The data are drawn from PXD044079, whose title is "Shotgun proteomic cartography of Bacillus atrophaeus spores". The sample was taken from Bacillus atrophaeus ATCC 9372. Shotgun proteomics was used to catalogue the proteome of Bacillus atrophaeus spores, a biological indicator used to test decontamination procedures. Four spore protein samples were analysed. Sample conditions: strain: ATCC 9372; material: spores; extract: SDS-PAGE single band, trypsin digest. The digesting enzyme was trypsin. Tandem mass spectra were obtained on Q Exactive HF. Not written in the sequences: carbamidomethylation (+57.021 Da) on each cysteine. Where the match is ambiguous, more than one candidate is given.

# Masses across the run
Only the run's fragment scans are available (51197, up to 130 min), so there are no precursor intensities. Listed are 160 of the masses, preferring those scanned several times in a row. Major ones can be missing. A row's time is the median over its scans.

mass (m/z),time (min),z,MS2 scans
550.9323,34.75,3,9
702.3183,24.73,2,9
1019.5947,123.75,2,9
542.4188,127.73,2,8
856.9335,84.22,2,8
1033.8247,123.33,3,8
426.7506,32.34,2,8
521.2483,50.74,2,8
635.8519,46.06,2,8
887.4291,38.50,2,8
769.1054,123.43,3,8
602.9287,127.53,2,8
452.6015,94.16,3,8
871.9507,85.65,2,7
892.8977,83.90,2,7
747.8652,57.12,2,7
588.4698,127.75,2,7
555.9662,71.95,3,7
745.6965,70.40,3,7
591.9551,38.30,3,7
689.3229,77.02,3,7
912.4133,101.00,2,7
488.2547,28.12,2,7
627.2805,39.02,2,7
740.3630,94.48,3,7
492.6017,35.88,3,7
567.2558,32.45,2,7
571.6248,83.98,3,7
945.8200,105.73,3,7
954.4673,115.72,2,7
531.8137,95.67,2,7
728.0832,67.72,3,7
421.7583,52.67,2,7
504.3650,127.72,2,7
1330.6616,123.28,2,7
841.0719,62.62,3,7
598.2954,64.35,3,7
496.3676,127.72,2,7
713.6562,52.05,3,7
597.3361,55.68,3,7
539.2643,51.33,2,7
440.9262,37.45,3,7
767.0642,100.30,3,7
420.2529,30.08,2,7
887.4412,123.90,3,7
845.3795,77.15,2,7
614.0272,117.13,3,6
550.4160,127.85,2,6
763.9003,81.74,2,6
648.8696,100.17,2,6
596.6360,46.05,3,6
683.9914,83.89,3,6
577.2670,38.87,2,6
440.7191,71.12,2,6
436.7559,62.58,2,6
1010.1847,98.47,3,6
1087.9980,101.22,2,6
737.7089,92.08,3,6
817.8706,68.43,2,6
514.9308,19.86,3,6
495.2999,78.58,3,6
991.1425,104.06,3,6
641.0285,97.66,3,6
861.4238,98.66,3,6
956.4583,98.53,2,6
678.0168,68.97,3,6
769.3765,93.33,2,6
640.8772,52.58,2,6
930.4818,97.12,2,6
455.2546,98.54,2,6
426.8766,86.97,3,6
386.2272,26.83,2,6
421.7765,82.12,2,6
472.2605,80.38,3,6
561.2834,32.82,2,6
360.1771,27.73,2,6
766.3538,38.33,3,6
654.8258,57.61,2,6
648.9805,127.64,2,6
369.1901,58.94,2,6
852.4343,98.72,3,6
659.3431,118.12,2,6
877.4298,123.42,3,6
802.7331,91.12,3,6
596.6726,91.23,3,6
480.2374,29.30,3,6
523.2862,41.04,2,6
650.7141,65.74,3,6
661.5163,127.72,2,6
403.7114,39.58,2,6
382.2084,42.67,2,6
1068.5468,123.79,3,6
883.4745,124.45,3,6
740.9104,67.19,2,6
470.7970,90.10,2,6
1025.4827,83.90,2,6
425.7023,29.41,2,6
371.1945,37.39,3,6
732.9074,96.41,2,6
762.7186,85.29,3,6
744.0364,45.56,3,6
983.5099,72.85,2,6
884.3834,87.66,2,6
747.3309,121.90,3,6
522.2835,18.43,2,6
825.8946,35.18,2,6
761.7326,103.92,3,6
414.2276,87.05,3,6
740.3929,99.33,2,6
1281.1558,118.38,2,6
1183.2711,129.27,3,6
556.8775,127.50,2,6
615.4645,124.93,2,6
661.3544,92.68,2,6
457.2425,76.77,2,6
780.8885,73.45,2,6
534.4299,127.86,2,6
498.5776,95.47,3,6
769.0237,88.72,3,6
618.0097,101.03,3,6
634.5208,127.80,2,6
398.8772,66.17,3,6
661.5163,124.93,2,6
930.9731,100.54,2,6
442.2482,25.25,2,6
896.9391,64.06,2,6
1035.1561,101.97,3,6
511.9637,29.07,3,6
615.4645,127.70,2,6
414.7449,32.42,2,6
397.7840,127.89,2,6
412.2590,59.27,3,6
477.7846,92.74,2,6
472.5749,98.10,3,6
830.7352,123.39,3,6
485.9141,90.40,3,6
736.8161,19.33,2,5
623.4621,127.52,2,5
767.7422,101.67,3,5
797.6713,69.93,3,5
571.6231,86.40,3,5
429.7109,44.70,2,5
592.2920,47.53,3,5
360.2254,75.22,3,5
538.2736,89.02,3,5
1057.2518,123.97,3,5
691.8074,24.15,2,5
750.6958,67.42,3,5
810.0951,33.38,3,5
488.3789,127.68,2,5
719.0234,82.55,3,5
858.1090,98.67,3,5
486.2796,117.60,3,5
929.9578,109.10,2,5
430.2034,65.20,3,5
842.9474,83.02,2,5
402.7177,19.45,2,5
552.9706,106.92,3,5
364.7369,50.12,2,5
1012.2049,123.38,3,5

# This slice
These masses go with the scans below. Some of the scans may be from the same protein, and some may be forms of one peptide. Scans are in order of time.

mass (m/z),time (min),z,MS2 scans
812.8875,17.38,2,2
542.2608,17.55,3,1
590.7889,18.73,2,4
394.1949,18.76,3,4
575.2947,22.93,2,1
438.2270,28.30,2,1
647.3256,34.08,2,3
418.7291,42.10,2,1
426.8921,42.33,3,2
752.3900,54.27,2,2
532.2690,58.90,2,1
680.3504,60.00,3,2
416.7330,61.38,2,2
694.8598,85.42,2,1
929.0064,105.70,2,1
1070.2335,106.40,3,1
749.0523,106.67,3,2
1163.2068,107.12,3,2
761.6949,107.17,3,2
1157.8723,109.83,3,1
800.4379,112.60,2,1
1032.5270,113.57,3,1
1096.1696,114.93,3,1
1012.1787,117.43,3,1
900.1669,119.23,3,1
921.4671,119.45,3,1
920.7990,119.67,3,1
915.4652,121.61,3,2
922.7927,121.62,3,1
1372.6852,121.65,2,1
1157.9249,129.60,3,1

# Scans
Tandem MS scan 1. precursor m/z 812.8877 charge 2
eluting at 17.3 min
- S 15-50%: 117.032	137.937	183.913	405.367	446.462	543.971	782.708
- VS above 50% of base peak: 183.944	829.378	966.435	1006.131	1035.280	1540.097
Fragment matches: 829.38 = y7; 966.44 = y8 +H
Proposed peptide: NSDKTIHPNDDVNR [weak, 60%]; or something unlisted [weak, 40%]
Protein: Fumarate hydratase class II (fumC, A0ABM5M0W0), if the peptide is right

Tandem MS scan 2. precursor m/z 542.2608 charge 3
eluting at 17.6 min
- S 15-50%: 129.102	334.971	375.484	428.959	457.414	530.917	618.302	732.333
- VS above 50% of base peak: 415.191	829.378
Fragment matches: 732.33 = y6; 829.38 = y7 +P; 415.19 = y7++
Proposed peptide: NSDKTIHPNDDVNR [weak, 60%]; or something unlisted [weak, 40%]
Protein: Fumarate hydratase class II (fumC, A0ABM5M0W0), if the peptide is right

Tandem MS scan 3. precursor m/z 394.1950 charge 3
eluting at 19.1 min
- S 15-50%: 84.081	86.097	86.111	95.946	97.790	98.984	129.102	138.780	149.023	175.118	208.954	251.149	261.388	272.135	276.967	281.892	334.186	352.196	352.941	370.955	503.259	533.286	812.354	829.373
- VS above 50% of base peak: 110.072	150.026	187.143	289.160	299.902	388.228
Fragment matches: 175.12 = y1 +R; 289.16 = y2 +N; 388.23 = y3 +V; 503.26 = y4 +D; 829.37 = y7 +PND; 352.20 = b3 +TIH; 272.14 = y2-NH3; 812.35 = y7-NH3; 334.19 = b3-H2O; 187.14 = a2; 251.15 = internal IH; 86.10 = L/I immonium; 110.07 = H immonium
Proposed peptide: TIHPNDDVNR [very strong, 99%]
Protein: Fumarate hydratase class II (fumC, A0ABM5M0W0)

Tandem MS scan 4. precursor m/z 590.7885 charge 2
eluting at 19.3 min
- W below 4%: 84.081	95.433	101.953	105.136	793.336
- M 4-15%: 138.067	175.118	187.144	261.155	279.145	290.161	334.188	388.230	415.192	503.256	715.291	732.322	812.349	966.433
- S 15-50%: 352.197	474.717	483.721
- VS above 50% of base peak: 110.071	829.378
The same neutral mass as scan 3, in a different charge state and at about the same time. Shared peaks include scan 3's b3, y1, y3, y4 and y7.
Fragment matches: 175.12 = y1 +R; 388.23 = y3 +VN; 503.26 = y4 +D; 732.32 = y6 +ND; 829.38 = y7 +P; 415.19 = y7++; 966.43 = y8 +H; 483.72 = y8++; 352.20 = b3 +TIH; 793.34 = b7; 715.29 = y6-NH3; 812.35 = y7-NH3; 474.72 = y8-H2O++; 334.19 = b3-H2O; 187.14 = a2; 110.07 = H immonium
Proposed peptide: TIHPNDDVNR [very strong, 99%]
Protein: Fumarate hydratase class II (fumC, A0ABM5M0W0)

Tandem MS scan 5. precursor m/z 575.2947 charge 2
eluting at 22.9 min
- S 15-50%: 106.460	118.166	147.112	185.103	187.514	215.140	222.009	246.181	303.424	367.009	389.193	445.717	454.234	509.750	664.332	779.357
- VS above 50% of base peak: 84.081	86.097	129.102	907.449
Fragment matches: 147.11 = y1 +K; 246.18 = y2 +V; 664.33 = y6; 779.36 = y7 +D; 907.45 = y8 +K; 454.23 = y8++; 129.10 = y1-H2O; 445.72 = y8-NH3++; 509.75 = y9-H2O++; 215.14 = a2; 84.08 = K-NH3 immonium; 86.10 = L/I immonium
Proposed peptide: IEKDTMGEVK [very strong, 99%]
Protein: Fumarate hydratase class II (fumC, A0ABM5M0W0)

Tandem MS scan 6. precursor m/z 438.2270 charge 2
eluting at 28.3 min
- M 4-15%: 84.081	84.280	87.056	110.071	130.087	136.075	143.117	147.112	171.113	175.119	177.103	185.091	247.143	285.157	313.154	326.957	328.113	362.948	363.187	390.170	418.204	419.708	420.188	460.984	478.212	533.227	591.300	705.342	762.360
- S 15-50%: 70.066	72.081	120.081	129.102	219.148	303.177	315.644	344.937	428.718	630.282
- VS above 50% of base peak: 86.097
Fragment matches: 147.11 = y1 +K; 363.19 = y3 +SE; 478.21 = y4 +D; 591.30 = y5 +L; 705.34 = y6 +N; 762.36 = y7 +G; 171.11 = b2 +LG; 285.16 = b3 +N; 129.10 = y1-H2O; 130.09 = y1-NH3; 143.12 = a2; 84.08 = K-NH3 immonium; 86.10 = L/I immonium; 87.06 = N immonium
Proposed peptide: LGNLDSEK [very strong, 99%]
Protein: Fumarate hydratase class II (fumC, A0ABM5M0W0)

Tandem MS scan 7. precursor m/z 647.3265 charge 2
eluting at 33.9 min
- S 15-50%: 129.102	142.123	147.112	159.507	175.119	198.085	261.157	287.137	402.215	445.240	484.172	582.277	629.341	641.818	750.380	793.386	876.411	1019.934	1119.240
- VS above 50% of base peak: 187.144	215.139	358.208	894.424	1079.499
Fragment matches: 147.11 = y1 +K; 261.16 = y2 +N; 358.21 = y3 +P; 445.24 = y4 +S; 793.39 = y7 +FNS; 894.42 = y8 +T; 1079.50 = y10 +GQ; 215.14 = b2 +LT; 129.10 = y1-H2O; 876.41 = y8-H2O; 582.28 = y11-NH3++; 187.14 = a2; 287.14 = internal TGQ
Proposed peptide: LTGQTFNSSPNK [very strong, 99%]
Protein: Fumarate hydratase class II (fumC, A0ABM5M0W0)

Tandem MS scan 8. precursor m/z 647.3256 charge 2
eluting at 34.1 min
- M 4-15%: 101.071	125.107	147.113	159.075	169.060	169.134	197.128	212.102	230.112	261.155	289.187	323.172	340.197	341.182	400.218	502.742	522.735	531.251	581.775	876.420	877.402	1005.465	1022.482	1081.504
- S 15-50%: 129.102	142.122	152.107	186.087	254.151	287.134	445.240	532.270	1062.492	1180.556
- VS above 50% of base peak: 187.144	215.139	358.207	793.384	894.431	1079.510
The same precursor as scan 7 and at about the same time. Shared peaks include scan 7's b2, y1, y2, y3, y4, y7, y8 and y10.
Fragment matches: 147.11 = y1 +K; 261.16 = y2 +N; 358.21 = y3 +P; 445.24 = y4 +S; 532.27 = y5 +S; 793.38 = y7 +FN; 894.43 = y8 +T; 1022.48 = y9 +Q; 1079.51 = y10 +G; 1180.56 = y11 +T; 215.14 = b2 +LT; 400.22 = b4 +GQ; 129.10 = y1-H2O; 340.20 = y3-H2O; 341.18 = y3-NH3; 876.42 = y8-H2O; 877.40 = y8-NH3; 1005.47 = y9-NH3; 502.74 = y9-H2O++; 1062.49 = y10-NH3; 531.25 = y10-H2O++; 581.78 = y11-H2O++; 197.13 = b2-H2O; 254.15 = b3-H2O; 187.14 = a2; 159.08 = internal TG; 186.09 = internal GQ; 212.10 = internal PN; 230.11 = internal QT; 287.13 = internal TGQ; 101.07 = Q immonium
Proposed peptide: LTGQTFNSSPNK [very strong, 99%]
Protein: Fumarate hydratase class II (fumC, A0ABM5M0W0)

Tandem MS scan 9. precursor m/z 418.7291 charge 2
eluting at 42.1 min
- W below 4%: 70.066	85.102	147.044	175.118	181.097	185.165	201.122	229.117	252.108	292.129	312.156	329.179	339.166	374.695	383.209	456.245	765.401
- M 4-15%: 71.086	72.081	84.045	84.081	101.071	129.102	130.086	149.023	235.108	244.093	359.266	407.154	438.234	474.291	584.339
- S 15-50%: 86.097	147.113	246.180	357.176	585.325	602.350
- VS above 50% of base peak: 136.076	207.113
Fragment matches: 147.11 = y1 +K; 246.18 = y2 +V; 359.27 = y3 +I; 474.29 = y4 +D; 602.35 = y5 +Q; 383.21 = y6++ +Y; 235.11 = b2 +AY; 129.10 = y1-H2O; 130.09 = y1-NH3; 584.34 = y5-H2O; 585.33 = y5-NH3; 374.70 = y6-NH3++; 207.11 = a2; 201.12 = internal DI-CO; 229.12 = internal DI; 244.09 = internal QD; 292.13 = internal YQ; 357.18 = internal QDI; 407.15 = internal YQD; 456.25 = internal QDIV; 72.08 = V immonium; 84.05 = Q-NH3 immonium; 84.08 = K-NH3 immonium; 86.10 = L/I immonium; 101.07 = Q immonium; 136.08 = Y immonium
Proposed peptide: AYQDIVK [very strong, 99%]
Protein: Fumarate hydratase class II (fumC, A0ABM5M0W0)

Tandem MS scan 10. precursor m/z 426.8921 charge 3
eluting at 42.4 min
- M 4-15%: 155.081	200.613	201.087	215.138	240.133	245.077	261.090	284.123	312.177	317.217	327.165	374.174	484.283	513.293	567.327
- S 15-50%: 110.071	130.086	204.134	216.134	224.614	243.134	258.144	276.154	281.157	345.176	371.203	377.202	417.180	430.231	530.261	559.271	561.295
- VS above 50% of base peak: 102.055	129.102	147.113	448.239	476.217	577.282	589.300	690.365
Fragment matches: 147.11 = y1 +K; 276.15 = y2 +E; 377.20 = y3 +T; 448.24 = y4 +A; 577.28 = y5 +E; 690.37 = y6 +L; 216.13 = b2 +SK; 345.18 = b3 +E; 476.22 = b4 +M; 589.30 = b5 +I; 129.10 = y1-H2O; 130.09 = y1-NH3; 258.14 = y2-H2O; 430.23 = y4-H2O; 559.27 = y5-H2O; 327.17 = b3-H2O; 201.09 = internal EA; 215.14 = internal LE-CO; 243.13 = internal LE; 261.09 = internal EM; 374.17 = internal EMI; 102.06 = E immonium
Proposed peptide: SKEMILEATEK [very strong, 99%]
Protein: Fumarate hydratase class II (fumC, A0ABM5M0W0)

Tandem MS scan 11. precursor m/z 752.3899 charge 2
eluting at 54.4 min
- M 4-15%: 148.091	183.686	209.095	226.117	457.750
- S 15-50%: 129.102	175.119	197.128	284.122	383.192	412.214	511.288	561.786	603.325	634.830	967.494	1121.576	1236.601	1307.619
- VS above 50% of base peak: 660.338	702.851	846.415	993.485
Fragment matches: 175.12 = y1 +R; 603.33 = y5; 660.34 = y6 +G; 846.42 = y7 +W; 993.49 = y8 +F; 1121.58 = y9 +K; 1236.60 = y10 +D; 1307.62 = y11 +A; 702.85 = y12++ +P; 197.13 = b2 +VP; 383.19 = b4 +AD; 511.29 = b5 +K; 284.12 = internal PAD; 412.21 = internal PADK
Proposed peptide: VPADKFWGAQTQR [very strong, 99%]
Protein: Fumarate hydratase class II (fumC, A0ABM5M0W0)

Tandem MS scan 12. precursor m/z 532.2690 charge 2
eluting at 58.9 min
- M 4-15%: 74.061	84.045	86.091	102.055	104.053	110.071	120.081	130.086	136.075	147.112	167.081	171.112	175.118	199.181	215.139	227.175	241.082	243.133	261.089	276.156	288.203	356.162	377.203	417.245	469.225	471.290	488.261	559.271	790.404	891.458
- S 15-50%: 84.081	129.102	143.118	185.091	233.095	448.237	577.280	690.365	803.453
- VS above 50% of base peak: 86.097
Compared with scan 10, the neutral mass is about 215.13 Da lighter. Shared peaks include that scan's y1, y2, y3, y4, y5 and y6. Moved by the same mass: scan 10's b4 to 261.09 (b2 here).
Fragment matches: 147.11 = y1 +K; 276.16 = y2 +E; 377.20 = y3 +T; 448.24 = y4 +A; 577.28 = y5 +E; 690.37 = y6 +L; 803.45 = y7 +I; 261.09 = b2 +EM; 129.10 = y1-H2O; 130.09 = y1-NH3; 559.27 = y5-H2O; 356.16 = b3-H2O; 102.06 = a1; 233.10 = a2; 199.18 = internal IL-CO; 215.14 = internal LE-CO; 227.18 = internal IL; 243.13 = internal LE; 74.06 = T immonium; 84.05 = E-H2O immonium; 84.08 = K-NH3 immonium; 86.10 = L/I immonium; 104.05 = M immonium
Proposed peptide: EMILEATEK [very strong, 99%]
Protein: Fumarate hydratase class II (fumC, A0ABM5M0W0)

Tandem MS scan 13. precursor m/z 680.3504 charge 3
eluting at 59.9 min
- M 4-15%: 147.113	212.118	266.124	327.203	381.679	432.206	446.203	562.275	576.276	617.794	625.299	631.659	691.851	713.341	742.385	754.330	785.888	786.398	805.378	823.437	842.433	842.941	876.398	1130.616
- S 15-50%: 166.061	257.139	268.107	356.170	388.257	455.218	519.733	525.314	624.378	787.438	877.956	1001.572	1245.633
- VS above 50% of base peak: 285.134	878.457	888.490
Fragment matches: 147.11 = y1 +K; 388.26 = y4 +GAL; 525.31 = y5 +H; 624.38 = y6 +V; 787.44 = y7 +Y; 888.49 = y8 +T; 1001.57 = y9 +I; 1130.62 = y10 +E; 1245.63 = y11 +D; 691.85 = y12++ +H; 785.89 = y14++ +TS; 842.43 = y15++ +L; 877.96 = y16++ +A; 285.13 = b2 +FH; 356.17 = b3 +A; 455.22 = b8++; 519.73 = b9++ +E; 576.28 = b10++ +I; 446.20 = b8-H2O++; 617.79 = b11-H2O++; 257.14 = a2; 266.12 = internal HGA; 842.94 = y15++ isotope; 878.46 = y16++ isotope
Proposed peptide: FHALTSHDEITYVHGALK [very strong, 99%]
Protein: Fumarate hydratase class II (fumC, A0ABM5M0W0)

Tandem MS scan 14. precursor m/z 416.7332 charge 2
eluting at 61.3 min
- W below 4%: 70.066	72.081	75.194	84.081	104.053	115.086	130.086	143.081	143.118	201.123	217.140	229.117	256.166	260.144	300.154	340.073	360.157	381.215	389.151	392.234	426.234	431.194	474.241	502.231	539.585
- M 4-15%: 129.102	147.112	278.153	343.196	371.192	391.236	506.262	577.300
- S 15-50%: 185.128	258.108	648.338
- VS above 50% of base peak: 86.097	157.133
Fragment matches: 147.11 = y1 +K; 278.15 = y2 +M; 391.24 = y3 +L; 506.26 = y4 +D; 577.30 = y5 +A; 648.34 = y6 +A; 381.22 = y7++ +L; 185.13 = b2 +AL; 256.17 = b3 +A; 129.10 = y1-H2O; 130.09 = y1-NH3; 260.14 = y2-H2O; 157.13 = a2; 115.09 = internal AA-CO; 143.08 = internal AA; 201.12 = internal DL-CO; 229.12 = internal DL; 258.11 = internal AAD; 300.15 = internal ADL; 360.16 = internal DLM; 371.19 = internal LAAD; 431.19 = internal ADLM; 84.08 = K-NH3 immonium; 86.10 = L/I immonium; 104.05 = M immonium
Proposed peptide: ALAADLMK [very strong, 99%]
Protein: Fumarate hydratase class II (fumC, A0ABM5M0W0)

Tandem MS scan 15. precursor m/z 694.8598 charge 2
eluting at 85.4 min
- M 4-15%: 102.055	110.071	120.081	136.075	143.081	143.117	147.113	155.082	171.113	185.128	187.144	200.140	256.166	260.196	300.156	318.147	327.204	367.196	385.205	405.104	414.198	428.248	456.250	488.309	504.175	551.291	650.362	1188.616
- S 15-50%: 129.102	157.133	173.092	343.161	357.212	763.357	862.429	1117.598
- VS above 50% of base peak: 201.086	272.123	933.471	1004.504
Fragment matches: 147.11 = y1 +K; 260.20 = y2 +L; 488.31 = y4 +EV; 763.36 = y6 +CD; 862.43 = y7 +V; 933.47 = y8 +A; 1004.50 = y9 +A; 1117.60 = y10 +I; 1188.62 = y11 +A; 201.09 = b2 +AE; 272.12 = b3 +A; 385.21 = b4 +I; 456.25 = b5 +A; 129.10 = y1-H2O; 367.20 = b4-H2O; 173.09 = a2; 357.21 = a4; 428.25 = a5; 143.08 = internal AA; 143.12 = internal AV-CO; 157.13 = internal AI-CO; 171.11 = internal AV; 185.13 = internal AI; 256.17 = internal AIA; 327.20 = internal AIAA; 405.10 = internal CDE; 504.18 = internal VCDE; 102.06 = E immonium
Proposed peptide: AEAIAAVCDEVLK [very strong, 99%]
Protein: Fumarate hydratase class II (fumC, A0ABM5M0W0)

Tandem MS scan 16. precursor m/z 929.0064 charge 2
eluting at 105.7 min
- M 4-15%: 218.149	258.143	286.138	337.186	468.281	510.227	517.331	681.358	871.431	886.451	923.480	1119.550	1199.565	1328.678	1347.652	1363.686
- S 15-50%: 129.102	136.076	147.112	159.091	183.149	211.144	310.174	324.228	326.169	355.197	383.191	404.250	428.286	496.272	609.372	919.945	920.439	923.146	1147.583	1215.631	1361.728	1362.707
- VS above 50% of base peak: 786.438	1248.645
Fragment matches: 147.11 = y1 +K; 404.25 = y3 +KE; 517.33 = y4 +I; 1147.58 = y9; 1248.65 = y10 +T; 1361.73 = y11 +I; 681.36 = y11++; 786.44 = y13++ +PL; 286.14 = b3 +IGD; 383.19 = b4 +P; 496.27 = b5 +L; 129.10 = y1-H2O; 258.14 = a3; 355.20 = a4; 468.28 = a5; 183.15 = internal PL-CO; 211.14 = internal PL; 324.23 = internal PLI; 326.17 = internal DPL
Proposed peptide: IGDPLITCDLELIKEK [very strong, 99%]
Protein: Phosphotransferase system enzyme IIA component (BATR1942_08975, A0ABM5LXX6)

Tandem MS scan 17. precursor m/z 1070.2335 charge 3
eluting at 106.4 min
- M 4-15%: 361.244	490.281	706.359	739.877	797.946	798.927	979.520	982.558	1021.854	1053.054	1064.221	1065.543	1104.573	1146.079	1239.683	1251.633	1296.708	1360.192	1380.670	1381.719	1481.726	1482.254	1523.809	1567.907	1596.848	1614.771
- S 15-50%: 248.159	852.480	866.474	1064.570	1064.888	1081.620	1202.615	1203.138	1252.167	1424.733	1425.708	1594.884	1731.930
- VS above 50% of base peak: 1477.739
Fragment matches: 248.16 = y2 +TK; 361.24 = y3 +I; 490.28 = y4 +E; 706.36 = y6 +SE; 1104.57 = y10; 1251.63 = y11 +F; 1380.67 = y12 +E; 1477.74 = y13 +P; 1614.77 = y14 +H; 982.56 = b10; 1081.62 = b11 +V; 1239.68 = b13 +GT; 1296.71 = b14 +G; 1594.88 = b17 +INA; 797.95 = b17++; 1731.93 = b18 +H; 866.47 = b18++; 979.52 = b20++ +PE; 1053.05 = b21++ +F; 1146.08 = b23++ +GE; 1202.62 = b24++ +L; 1252.17 = b25++ +V; 1360.19 = b27++ +SE; 1424.73 = b28++ +E; 1064.22 = precursor-H2O+++; 1064.57 = precursor-NH3+++
Proposed peptide: IRELAIGGTAVGTGINAHPEFGELVSEEITK [very strong, 99%]
Protein: Fumarate hydratase class II (fumC, A0ABM5M0W0)

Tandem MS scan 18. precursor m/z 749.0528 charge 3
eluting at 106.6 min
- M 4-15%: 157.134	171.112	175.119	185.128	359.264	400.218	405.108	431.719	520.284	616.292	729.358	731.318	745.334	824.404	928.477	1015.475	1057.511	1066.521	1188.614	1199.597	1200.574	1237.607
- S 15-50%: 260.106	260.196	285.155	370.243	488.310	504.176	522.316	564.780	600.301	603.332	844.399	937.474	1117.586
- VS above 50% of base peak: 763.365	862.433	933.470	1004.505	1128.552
Compared with scan 15, the neutral mass is about 856.43 Da heavier. Shared peaks include scan 15's y2, y4, y6, y7, y8, y9, y10 and y11. Shifted by that mass: scan 15's b2 to 1057.51 (b10 here), b3 to 1128.55 (b11 here).
Fragment matches: 260.20 = y2 +LK; 359.26 = y3 +V; 488.31 = y4 +E; 603.33 = y5 +D; 763.37 = y6 +C; 862.43 = y7 +V; 431.72 = y7++; 933.47 = y8 +A; 1004.51 = y9 +A; 1117.59 = y10 +I; 1188.61 = y11 +A; 1066.52 = y20++; 171.11 = b2 +LG; 285.16 = b3 +N; 600.30 = b6 +LDS; 928.48 = b9 +EKA; 1057.51 = b10 +E; 1128.55 = b11 +A; 564.78 = b11++; 157.13 = internal AI-CO; 185.13 = internal AI; 260.11 = internal VC; 400.22 = internal KAEA; 405.11 = internal CDE; 504.18 = internal VCDE
Proposed peptide: LGNLDSEKAEAIAAVCDEVLK [very strong, 99%]
Protein: Fumarate hydratase class II (fumC, A0ABM5M0W0)

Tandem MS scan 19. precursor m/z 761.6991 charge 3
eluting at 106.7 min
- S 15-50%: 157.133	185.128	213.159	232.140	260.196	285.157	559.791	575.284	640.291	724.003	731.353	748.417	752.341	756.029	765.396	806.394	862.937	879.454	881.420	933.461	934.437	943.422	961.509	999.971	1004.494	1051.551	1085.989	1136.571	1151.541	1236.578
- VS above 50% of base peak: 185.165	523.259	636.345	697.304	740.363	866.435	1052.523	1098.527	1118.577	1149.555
Fragment matches: 260.20 = y2 +LK; 933.46 = y8; 1004.49 = y9 +A; 943.42 = y17++; 999.97 = y18++ +L; 724.00 = y20+++ +GN; 285.16 = b3 +LGN; 640.29 = b12++; 934.44 = y17-H2O++; 752.34 = b15-NH3++; 756.03 = precursor-NH3+++
Proposed peptide: LGNLDSEKAEAIAAVCDEVLK plus a calcium ion in place of two protons (+37.947 Da), site not determined [weak, 40%]; or something unlisted [weak, 60%]
Protein: Fumarate hydratase class II (fumC, A0ABM5M0W0), if the peptide is right

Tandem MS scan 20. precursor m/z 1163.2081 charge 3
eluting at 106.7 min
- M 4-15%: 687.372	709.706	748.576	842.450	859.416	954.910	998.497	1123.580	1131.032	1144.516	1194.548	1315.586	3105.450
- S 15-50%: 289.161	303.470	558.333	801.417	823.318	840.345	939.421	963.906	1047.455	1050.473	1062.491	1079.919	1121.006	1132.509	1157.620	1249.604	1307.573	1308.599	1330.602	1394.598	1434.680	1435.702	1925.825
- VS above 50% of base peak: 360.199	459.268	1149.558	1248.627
Fragment matches: 289.16 = y2 +NR; 360.20 = y3 +A; 459.27 = y4 +V; 558.33 = y5 +V; 687.37 = y6 +E; 801.42 = y7 +N; 1062.49 = y9 +NM[Oxidation]; 1307.57 = y11 +NM; 1394.60 = y12 +S; 1925.83 = y18; 840.35 = b7; 1050.47 = b9 +PL; 1149.56 = b10 +V; 1248.63 = b11 +V; 1434.68 = b12 +W; 998.50 = y9-CH4SO; 1330.60 = y12-CH4SO; 954.91 = y18-NH3++; 823.32 = b7-NH3; 1132.51 = b10-NH3
Proposed peptide: GKYDDNFPLVVWQTGSGTQSNMNM[Oxidation]NEVVANR [strong, 95%]
Protein: Fumarate hydratase class II (fumC, A0ABM5M0W0)

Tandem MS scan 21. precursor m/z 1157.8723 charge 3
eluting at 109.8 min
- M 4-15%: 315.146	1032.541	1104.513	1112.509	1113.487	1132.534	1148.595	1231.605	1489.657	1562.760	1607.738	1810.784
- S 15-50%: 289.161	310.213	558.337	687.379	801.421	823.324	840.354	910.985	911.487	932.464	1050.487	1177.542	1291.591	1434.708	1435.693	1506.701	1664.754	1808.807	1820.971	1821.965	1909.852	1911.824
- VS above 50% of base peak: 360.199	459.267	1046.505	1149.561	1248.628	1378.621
Compared with scan 20, the neutral mass is about 16.01 Da lighter. Recurring here: scan 20's b11, b12, y2, y3, y4, y5, y6 and y7. Moved by the same mass: that scan's y9 to 1046.51, y11 to 1291.59, y18 to 1909.85.
Fragment matches: 289.16 = y2 +NR; 360.20 = y3 +A; 459.27 = y4 +V; 558.34 = y5 +V; 687.38 = y6 +E; 801.42 = y7 +N; 932.46 = y8 +M; 1046.51 = y9 +N; 1177.54 = y10 +M; 1291.59 = y11 +N; 1378.62 = y12 +S; 1607.74 = y14 +TQ; 1664.75 = y15 +G; 1808.81 = y17 +GS; 1909.85 = y18 +T; 1112.51 = y20++ +WQ; 840.35 = b7; 1050.49 = b9 +PL; 1149.56 = b10 +V; 1248.63 = b11 +V; 1434.71 = b12 +W; 1562.76 = b13 +Q; 1489.66 = y13-NH3; 823.32 = b7-NH3; 1132.53 = b10-NH3; 1231.61 = b11-NH3; 310.21 = internal PLV; 315.15 = internal WQ
Proposed peptide: GKYDDNFPLVVWQTGSGTQSNMNMNEVVANR [very strong, 99%]
Protein: Fumarate hydratase class II (fumC, A0ABM5M0W0)

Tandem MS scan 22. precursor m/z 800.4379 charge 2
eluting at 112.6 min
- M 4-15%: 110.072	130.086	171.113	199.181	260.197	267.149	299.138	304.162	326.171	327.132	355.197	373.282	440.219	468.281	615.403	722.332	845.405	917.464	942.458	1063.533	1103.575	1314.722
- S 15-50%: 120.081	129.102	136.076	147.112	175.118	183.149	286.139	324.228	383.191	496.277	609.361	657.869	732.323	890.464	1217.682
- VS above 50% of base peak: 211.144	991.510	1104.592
Compared with scan 16, the neutral mass is about 257.14 Da lighter. The peaks in common include that scan's b3, b4, b5 and y1. Shifted by that mass, divided by the ion's charge: scan 16's y4 to 260.20 (y2 here), y9 to 890.46 (y7 here), y10 to 991.51 (y8 here), y11 to 1104.59 (y9 here), y13++ to 657.87 (y11++ here).
Fragment matches: 147.11 = y1 +K; 260.20 = y2 +I; 373.28 = y3 +L; 615.40 = y5 +LE; 890.46 = y7 +CD; 991.51 = y8 +T; 1104.59 = y9 +I; 1217.68 = y10 +L; 1314.72 = y11 +P; 657.87 = y11++; 171.11 = b2 +IG; 286.14 = b3 +D; 383.19 = b4 +P; 496.28 = b5 +L; 609.36 = b6 +I; 129.10 = y1-H2O; 130.09 = y1-NH3; 355.20 = a4; 468.28 = a5; 183.15 = internal PL-CO; 211.14 = internal PL; 324.23 = internal PLI; 326.17 = internal DPL
Proposed peptide: IGDPLITCDLELIK [very strong, 99%]
Protein: Phosphotransferase system enzyme IIA component (BATR1942_08975, A0ABM5LXX6)

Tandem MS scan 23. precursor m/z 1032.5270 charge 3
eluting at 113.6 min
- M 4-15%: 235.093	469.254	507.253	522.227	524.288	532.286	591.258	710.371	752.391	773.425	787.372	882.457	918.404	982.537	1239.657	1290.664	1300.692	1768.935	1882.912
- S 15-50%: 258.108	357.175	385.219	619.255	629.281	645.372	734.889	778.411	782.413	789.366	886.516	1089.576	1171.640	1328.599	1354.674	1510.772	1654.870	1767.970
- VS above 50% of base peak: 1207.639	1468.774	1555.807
Fragment matches: 385.22 = y3 +HTK; 532.29 = y4 +F; 645.37 = y5 +L; 773.43 = y6 +Q; 886.52 = y7 +I; 1171.64 = y10 +GEV; 1300.69 = y11 +E; 1468.77 = y13 +PA; 734.89 = y13++; 1555.81 = y14 +S; 778.41 = y14++; 1654.87 = y15 +V; 1767.97 = y16 +I; 1089.58 = y21++; 619.26 = b6; 789.37 = b8 +AV; 918.40 = b9 +E; 1328.60 = b14; 1354.67 = y12-NH3; 235.09 = a2; 591.26 = a6; 258.11 = internal AEG; 357.18 = internal GEGI
Proposed peptide: MMGEGIAVEPANGAIVSPAEGEVIQLFHTK [strong, 90%]
Protein: Phosphotransferase system enzyme IIA component (BATR1942_08975, A0ABM5LXX6)

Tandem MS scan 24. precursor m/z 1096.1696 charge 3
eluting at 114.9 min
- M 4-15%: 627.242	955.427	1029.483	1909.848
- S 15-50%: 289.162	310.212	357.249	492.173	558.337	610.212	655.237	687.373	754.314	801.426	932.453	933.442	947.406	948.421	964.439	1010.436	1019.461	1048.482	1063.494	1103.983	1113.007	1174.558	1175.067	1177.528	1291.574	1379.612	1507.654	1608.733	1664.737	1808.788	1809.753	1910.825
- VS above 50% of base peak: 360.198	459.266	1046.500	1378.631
Against scan 21, the neutral mass is about 185.11 Da lighter. Shared peaks include that scan's y8, y9, y10, y11, y12, y15, y17 and y18. Moved by the same mass: scan 21's b7 to 655.24 (b5 here), b10 to 964.44 (b8 here).
Fragment matches: 289.16 = y2 +NR; 360.20 = y3 +A; 459.27 = y4 +V; 558.34 = y5 +V; 687.37 = y6 +E; 801.43 = y7 +N; 932.45 = y8 +M; 1046.50 = y9 +N; 1177.53 = y10 +M; 1291.57 = y11 +N; 1378.63 = y12 +S; 1664.74 = y15 +GTQ; 1808.79 = y17 +GS; 1909.85 = y18 +T; 955.43 = y18++; 1019.46 = y19++ +Q; 655.24 = b5; 964.44 = b8 +PLV; 1063.49 = b9 +V; 1029.48 = y9-NH3; 1010.44 = y19-H2O++; 1103.98 = y20-NH3++; 947.41 = b8-NH3; 627.24 = a5; 310.21 = internal PLV; 492.17 = internal DDNF
Proposed peptide: YDDNFPLVVWQTGSGTQSNMNMNEVVANR [very strong, 99%]
Protein: Fumarate hydratase class II (fumC, A0ABM5M0W0)

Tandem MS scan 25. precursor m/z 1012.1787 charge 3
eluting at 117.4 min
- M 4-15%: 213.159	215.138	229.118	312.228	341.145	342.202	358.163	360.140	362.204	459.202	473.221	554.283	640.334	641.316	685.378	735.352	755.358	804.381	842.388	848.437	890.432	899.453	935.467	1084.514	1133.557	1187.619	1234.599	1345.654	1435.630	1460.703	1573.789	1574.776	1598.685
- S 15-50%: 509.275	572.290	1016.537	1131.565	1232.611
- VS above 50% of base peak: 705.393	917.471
Fragment matches: 362.20 = y3 +SQK; 509.28 = y4 +F; 705.39 = y6 +PV; 917.47 = y8 +PD; 1016.54 = y9 +V; 1131.57 = y10 +D; 1232.61 = y11 +T; 1460.70 = y13 +DL; 1573.79 = y14 +I; 215.14 = b2 +IT; 473.22 = b4 +EE; 572.29 = b5 +V; 685.38 = b6 +I; 848.44 = b7 +Y; 935.47 = b8 +S; 1574.78 = b15; 899.45 = y8-H2O; 554.28 = b5-H2O; 213.16 = internal VI; 229.12 = internal EV; 341.15 = internal PADG; 342.20 = internal EVI; 360.14 = internal TEE
Proposed peptide: ITEEVIYSPADGSVIDLTDVPDPVFSQK [very strong, 99%]
Protein: Phosphotransferase system enzyme IIA component (BATR1942_08975, A0ABM5LXX6)

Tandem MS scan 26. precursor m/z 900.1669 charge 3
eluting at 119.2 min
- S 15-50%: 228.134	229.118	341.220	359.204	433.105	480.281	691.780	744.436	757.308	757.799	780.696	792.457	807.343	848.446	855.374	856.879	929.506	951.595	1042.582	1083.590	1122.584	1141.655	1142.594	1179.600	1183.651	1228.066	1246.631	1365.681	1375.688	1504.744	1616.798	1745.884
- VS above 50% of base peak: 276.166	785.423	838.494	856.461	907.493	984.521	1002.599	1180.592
Fragment matches: 792.46 = y6; 1002.60 = y8 +PI; 1375.69 = y11 +EDE; 1504.74 = y12 +E; 1745.88 = y14 +IQ; 838.49 = b8; 951.60 = b9 +I; 480.28 = b5-H2O
Proposed peptide: TPLSVINLIIQEEDEPIFEQIKK picked at isotope +2 [strong, 90%]
Protein: histidine kinase (BATR1942_17825, A0ABM5M2U8)

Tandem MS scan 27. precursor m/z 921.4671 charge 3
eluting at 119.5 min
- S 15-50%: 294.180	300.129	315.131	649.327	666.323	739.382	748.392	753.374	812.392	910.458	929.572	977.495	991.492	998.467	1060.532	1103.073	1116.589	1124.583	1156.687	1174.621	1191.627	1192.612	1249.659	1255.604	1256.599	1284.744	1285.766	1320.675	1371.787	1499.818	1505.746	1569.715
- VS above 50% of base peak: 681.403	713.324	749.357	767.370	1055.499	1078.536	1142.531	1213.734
Fragment matches: 713.32 = y5; 812.39 = y6 +V; 998.47 = y7 +W; 1055.50 = y8 +G; 1142.53 = y9 +S; 1255.60 = y10 +I; 1569.72 = y13 +GQE; 666.32 = b6; 767.37 = b7 +T; 977.50 = b9 +PL; 1078.54 = b10 +T; 1191.63 = b11 +L; 1505.75 = b14 +GQE; 753.37 = b14++; 649.33 = y5-CH4SO; 748.39 = y6-CH4SO; 991.49 = y8-CH4SO; 749.36 = b7-H2O; 1060.53 = b10-H2O; 1174.62 = b11-NH3; 1256.60 = y10 isotope
Proposed peptide: THLQDATPLTLGQEISGWVYM[Oxidation]LDR picked at isotope +2 [strong, 90%]
Protein: Fumarate hydratase class II (fumC, A0ABM5M0W0)

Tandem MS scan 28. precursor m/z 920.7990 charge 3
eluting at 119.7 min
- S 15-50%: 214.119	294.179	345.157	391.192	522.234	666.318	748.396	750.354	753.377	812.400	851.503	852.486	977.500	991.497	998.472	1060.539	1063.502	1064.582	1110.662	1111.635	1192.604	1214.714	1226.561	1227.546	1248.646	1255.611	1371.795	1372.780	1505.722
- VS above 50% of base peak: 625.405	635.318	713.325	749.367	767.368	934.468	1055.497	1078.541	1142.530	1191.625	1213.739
Fragment matches: 713.33 = y5; 812.40 = y6 +V; 998.47 = y7 +W; 1055.50 = y8 +G; 1142.53 = y9 +S; 1255.61 = y10 +I; 666.32 = b6; 767.37 = b7 +T; 977.50 = b9 +PL; 1078.54 = b10 +T; 1191.63 = b11 +L; 1248.65 = b12 +G; 753.38 = b14++ +QE; 748.40 = y6-CH4SO; 934.47 = y7-CH4SO; 991.50 = y8-CH4SO; 749.37 = b7-H2O; 750.35 = b7-NH3; 1060.54 = b10-H2O
Proposed peptide: THLQDATPLTLGQEISGWVYM[Oxidation]LDR [strong, 90%]
Protein: Fumarate hydratase class II (fumC, A0ABM5M0W0)

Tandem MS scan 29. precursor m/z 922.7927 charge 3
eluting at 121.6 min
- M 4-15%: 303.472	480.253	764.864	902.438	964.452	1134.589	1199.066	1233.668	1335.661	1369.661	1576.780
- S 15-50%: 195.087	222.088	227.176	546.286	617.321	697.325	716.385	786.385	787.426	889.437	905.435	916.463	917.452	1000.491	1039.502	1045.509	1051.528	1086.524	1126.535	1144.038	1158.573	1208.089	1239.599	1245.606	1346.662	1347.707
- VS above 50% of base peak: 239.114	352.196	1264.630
Fragment matches: 697.33 = y5; 1039.50 = y8 +GWV; 1126.54 = y9 +S; 1239.60 = y10 +I; 1000.49 = y17++; 1086.52 = y19++ +AT; 1144.04 = y20++ +D; 1208.09 = y21++ +Q; 1264.63 = y22++ +L; 239.11 = b2 +TH; 352.20 = b3 +L; 480.25 = b4 +Q; 964.45 = y7-H2O; 1199.07 = y21-H2O++
Proposed peptide: THLQDATPLTLGQEISGWVYMLDR plus a sodium ion in place of a proton (+21.982 Da), site not determined [weak, 40%]; or something unlisted [weak, 60%]
Protein: Fumarate hydratase class II (fumC, A0ABM5M0W0), if the peptide is right

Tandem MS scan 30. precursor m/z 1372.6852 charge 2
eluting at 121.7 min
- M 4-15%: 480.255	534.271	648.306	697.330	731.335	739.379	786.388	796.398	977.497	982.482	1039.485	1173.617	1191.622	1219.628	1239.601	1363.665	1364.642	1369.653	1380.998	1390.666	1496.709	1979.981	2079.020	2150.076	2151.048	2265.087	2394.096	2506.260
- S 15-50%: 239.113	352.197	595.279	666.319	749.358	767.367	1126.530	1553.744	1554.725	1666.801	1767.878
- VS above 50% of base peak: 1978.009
Relative to scan 28, the neutral mass is about 16.02 Da lighter. The peaks in common include that scan's b6, b7, b9 and b11. Shifted by that mass: that scan's y6 to 796.40, y8 to 1039.49, y9 to 1126.53, y10 to 1239.60.
Fragment matches: 534.27 = y4; 697.33 = y5 +Y; 796.40 = y6 +V; 982.48 = y7 +W; 1039.49 = y8 +G; 1126.53 = y9 +S; 1239.60 = y10 +I; 1496.71 = y12 +QE; 1553.74 = y13 +G; 1666.80 = y14 +L; 1767.88 = y15 +T; 1978.01 = y17 +PL; 2079.02 = y18 +T; 2150.08 = y19 +A; 2265.09 = y20 +D; 2506.26 = y22 +LQ; 239.11 = b2 +TH; 352.20 = b3 +L; 480.26 = b4 +Q; 595.28 = b5 +D; 666.32 = b6 +A; 767.37 = b7 +T; 977.50 = b9 +PL; 1191.62 = b11 +TL; 648.31 = b6-H2O; 749.36 = b7-H2O; 1173.62 = b11-H2O; 1219.63 = b22-NH3++; 1363.67 = precursor-H2O++
Proposed peptide: THLQDATPLTLGQEISGWVYMLDR [very strong, 99%]
Protein: Fumarate hydratase class II (fumC, A0ABM5M0W0)

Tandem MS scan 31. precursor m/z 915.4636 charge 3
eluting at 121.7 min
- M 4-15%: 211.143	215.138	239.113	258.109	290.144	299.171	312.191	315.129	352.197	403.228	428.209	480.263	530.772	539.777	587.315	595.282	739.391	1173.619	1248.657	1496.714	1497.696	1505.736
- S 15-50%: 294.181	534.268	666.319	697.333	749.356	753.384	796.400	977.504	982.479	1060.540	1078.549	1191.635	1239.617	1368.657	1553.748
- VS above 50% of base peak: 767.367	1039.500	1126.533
The same neutral mass as scan 30, in a different charge state and at about the same time. Shared peaks include that scan's y5, y6, y7, y8, y9, y10, y12 and y13.
Fragment matches: 290.14 = y2 +DR; 403.23 = y3 +L; 534.27 = y4 +M; 697.33 = y5 +Y; 796.40 = y6 +V; 982.48 = y7 +W; 1039.50 = y8 +G; 1126.53 = y9 +S; 1239.62 = y10 +I; 1368.66 = y11 +E; 1496.71 = y12 +Q; 1553.75 = y13 +G; 239.11 = b2 +TH; 352.20 = b3 +L; 595.28 = b5 +QD; 666.32 = b6 +A; 767.37 = b7 +T; 977.50 = b9 +PL; 1078.55 = b10 +T; 539.78 = b10++; 1191.64 = b11 +L; 1248.66 = b12 +G; 753.38 = b14++ +QE; 749.36 = b7-H2O; 1060.54 = b10-H2O; 530.77 = b10-H2O++; 1173.62 = b11-H2O; 587.32 = b11-H2O++; 211.14 = internal PL; 215.14 = internal LT; 258.11 = internal QE; 294.18 = internal TPL-H2O; 299.17 = internal LGQ; 312.19 = internal TPL; 315.13 = internal QDA; 428.21 = internal LQDA
Proposed peptide: THLQDATPLTLGQEISGWVYMLDR [very strong, 99%]
Protein: Fumarate hydratase class II (fumC, A0ABM5M0W0)

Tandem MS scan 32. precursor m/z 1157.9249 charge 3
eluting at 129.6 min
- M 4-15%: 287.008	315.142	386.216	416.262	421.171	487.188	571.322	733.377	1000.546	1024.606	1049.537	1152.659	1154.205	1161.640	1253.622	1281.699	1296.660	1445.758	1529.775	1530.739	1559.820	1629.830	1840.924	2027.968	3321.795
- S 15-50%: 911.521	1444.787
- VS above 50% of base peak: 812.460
Fragment matches: 416.26 = y3 +QLR; 812.46 = y7; 911.52 = y8 +V; 1024.61 = y9 +L; 1152.66 = y10 +Q; 1281.70 = y11 +E; 1444.79 = y12 +Y; 2027.97 = b20; 487.19 = b5-NH3; 421.17 = internal YEQ
Proposed peptide: SQSSNDTFPTAMHVAGVLAIYEQLVPALDQLR [weak, 60%]; or something unlisted [weak, 40%]
Protein: Fumarate hydratase class II (fumC, A0ABM5M0W0), if the peptide is right

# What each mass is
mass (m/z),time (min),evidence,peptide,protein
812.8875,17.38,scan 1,NSDKTIHPNDDVNR (uncertain),"fumC, if the peptide is right"
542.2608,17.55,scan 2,NSDKTIHPNDDVNR (uncertain),"fumC, if the peptide is right"
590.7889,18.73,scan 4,TIHPNDDVNR,fumC
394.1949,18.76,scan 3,TIHPNDDVNR,fumC
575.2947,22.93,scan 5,IEKDTMGEVK,fumC
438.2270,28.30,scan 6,LGNLDSEK,fumC
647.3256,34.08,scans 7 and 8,LTGQTFNSSPNK,fumC
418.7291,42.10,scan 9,AYQDIVK,fumC
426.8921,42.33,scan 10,SKEMILEATEK,fumC
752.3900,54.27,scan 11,VPADKFWGAQTQR,fumC
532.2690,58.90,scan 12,EMILEATEK,fumC
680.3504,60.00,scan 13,FHALTSHDEITYVHGALK,fumC
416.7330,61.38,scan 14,ALAADLMK,fumC
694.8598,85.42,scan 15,AEAIAAVCDEVLK,fumC
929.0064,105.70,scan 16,IGDPLITCDLELIKEK,Phosphotransferase system enzyme IIA component (A0ABM5LXX6)
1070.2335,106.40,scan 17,IRELAIGGTAVGTGINAHPEFGELVSEEITK,fumC
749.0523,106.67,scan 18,LGNLDSEKAEAIAAVCDEVLK,fumC
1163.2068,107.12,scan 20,GKYDDNFPLVVWQTGSGTQSNMNM[Oxidation]NEVVANR,fumC
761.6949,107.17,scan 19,LGNLDSEKAEAIAAVCDEVLK + a calcium ion in place of two protons (+37.947 Da) (site open) (only a guess),"fumC, if the peptide is right"
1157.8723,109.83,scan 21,GKYDDNFPLVVWQTGSGTQSNMNMNEVVANR,fumC
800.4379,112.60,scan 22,IGDPLITCDLELIK,Phosphotransferase system enzyme IIA component (A0ABM5LXX6)
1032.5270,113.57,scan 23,MMGEGIAVEPANGAIVSPAEGEVIQLFHTK,Phosphotransferase system enzyme IIA component (A0ABM5LXX6)
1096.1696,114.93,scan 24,YDDNFPLVVWQTGSGTQSNMNMNEVVANR,fumC
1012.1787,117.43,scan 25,ITEEVIYSPADGSVIDLTDVPDPVFSQK,Phosphotransferase system enzyme IIA component (A0ABM5LXX6)
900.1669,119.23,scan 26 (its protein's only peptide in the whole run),TPLSVINLIIQEEDEPIFEQIKK picked at isotope +2,histidine kinase (A0ABM5M2U8) (rests on one peptide)
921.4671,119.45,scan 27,THLQDATPLTLGQEISGWVYM[Oxidation]LDR picked at isotope +2,fumC
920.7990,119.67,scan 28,THLQDATPLTLGQEISGWVYM[Oxidation]LDR,fumC
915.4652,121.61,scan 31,THLQDATPLTLGQEISGWVYMLDR,fumC
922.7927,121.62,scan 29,THLQDATPLTLGQEISGWVYMLDR with a sodium ion in place of a proton (+21.982 Da); the site is not settled (only a guess),"fumC, if the peptide is right"
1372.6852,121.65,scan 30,THLQDATPLTLGQEISGWVYMLDR,fumC
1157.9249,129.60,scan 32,SQSSNDTFPTAMHVAGVLAIYEQLVPALDQLR (uncertain),"fumC, if the peptide is right"

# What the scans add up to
- Scans 3, 4, 5, 6, 7, 8, 9, 10, 11, 12, 13, 14, 15, 17, 18, 20, 21, 24, 27, 28, 30 and 31: 16 peptides of Fumarate hydratase class II (fumC, A0ABM5M0W0). These scans cover residues 5-27, 61-112, 125-134, 175-181 and 185-288 of its 462 residues. Scans 1, 2, 19, 29 and 32 may belong here too.
- Scans 16, 22, 23 and 25: 4 peptides of Phosphotransferase system enzyme IIA component (BATR1942_08975, A0ABM5LXX6). These scans cover residues 15-72 and 113-128 of its 168 residues.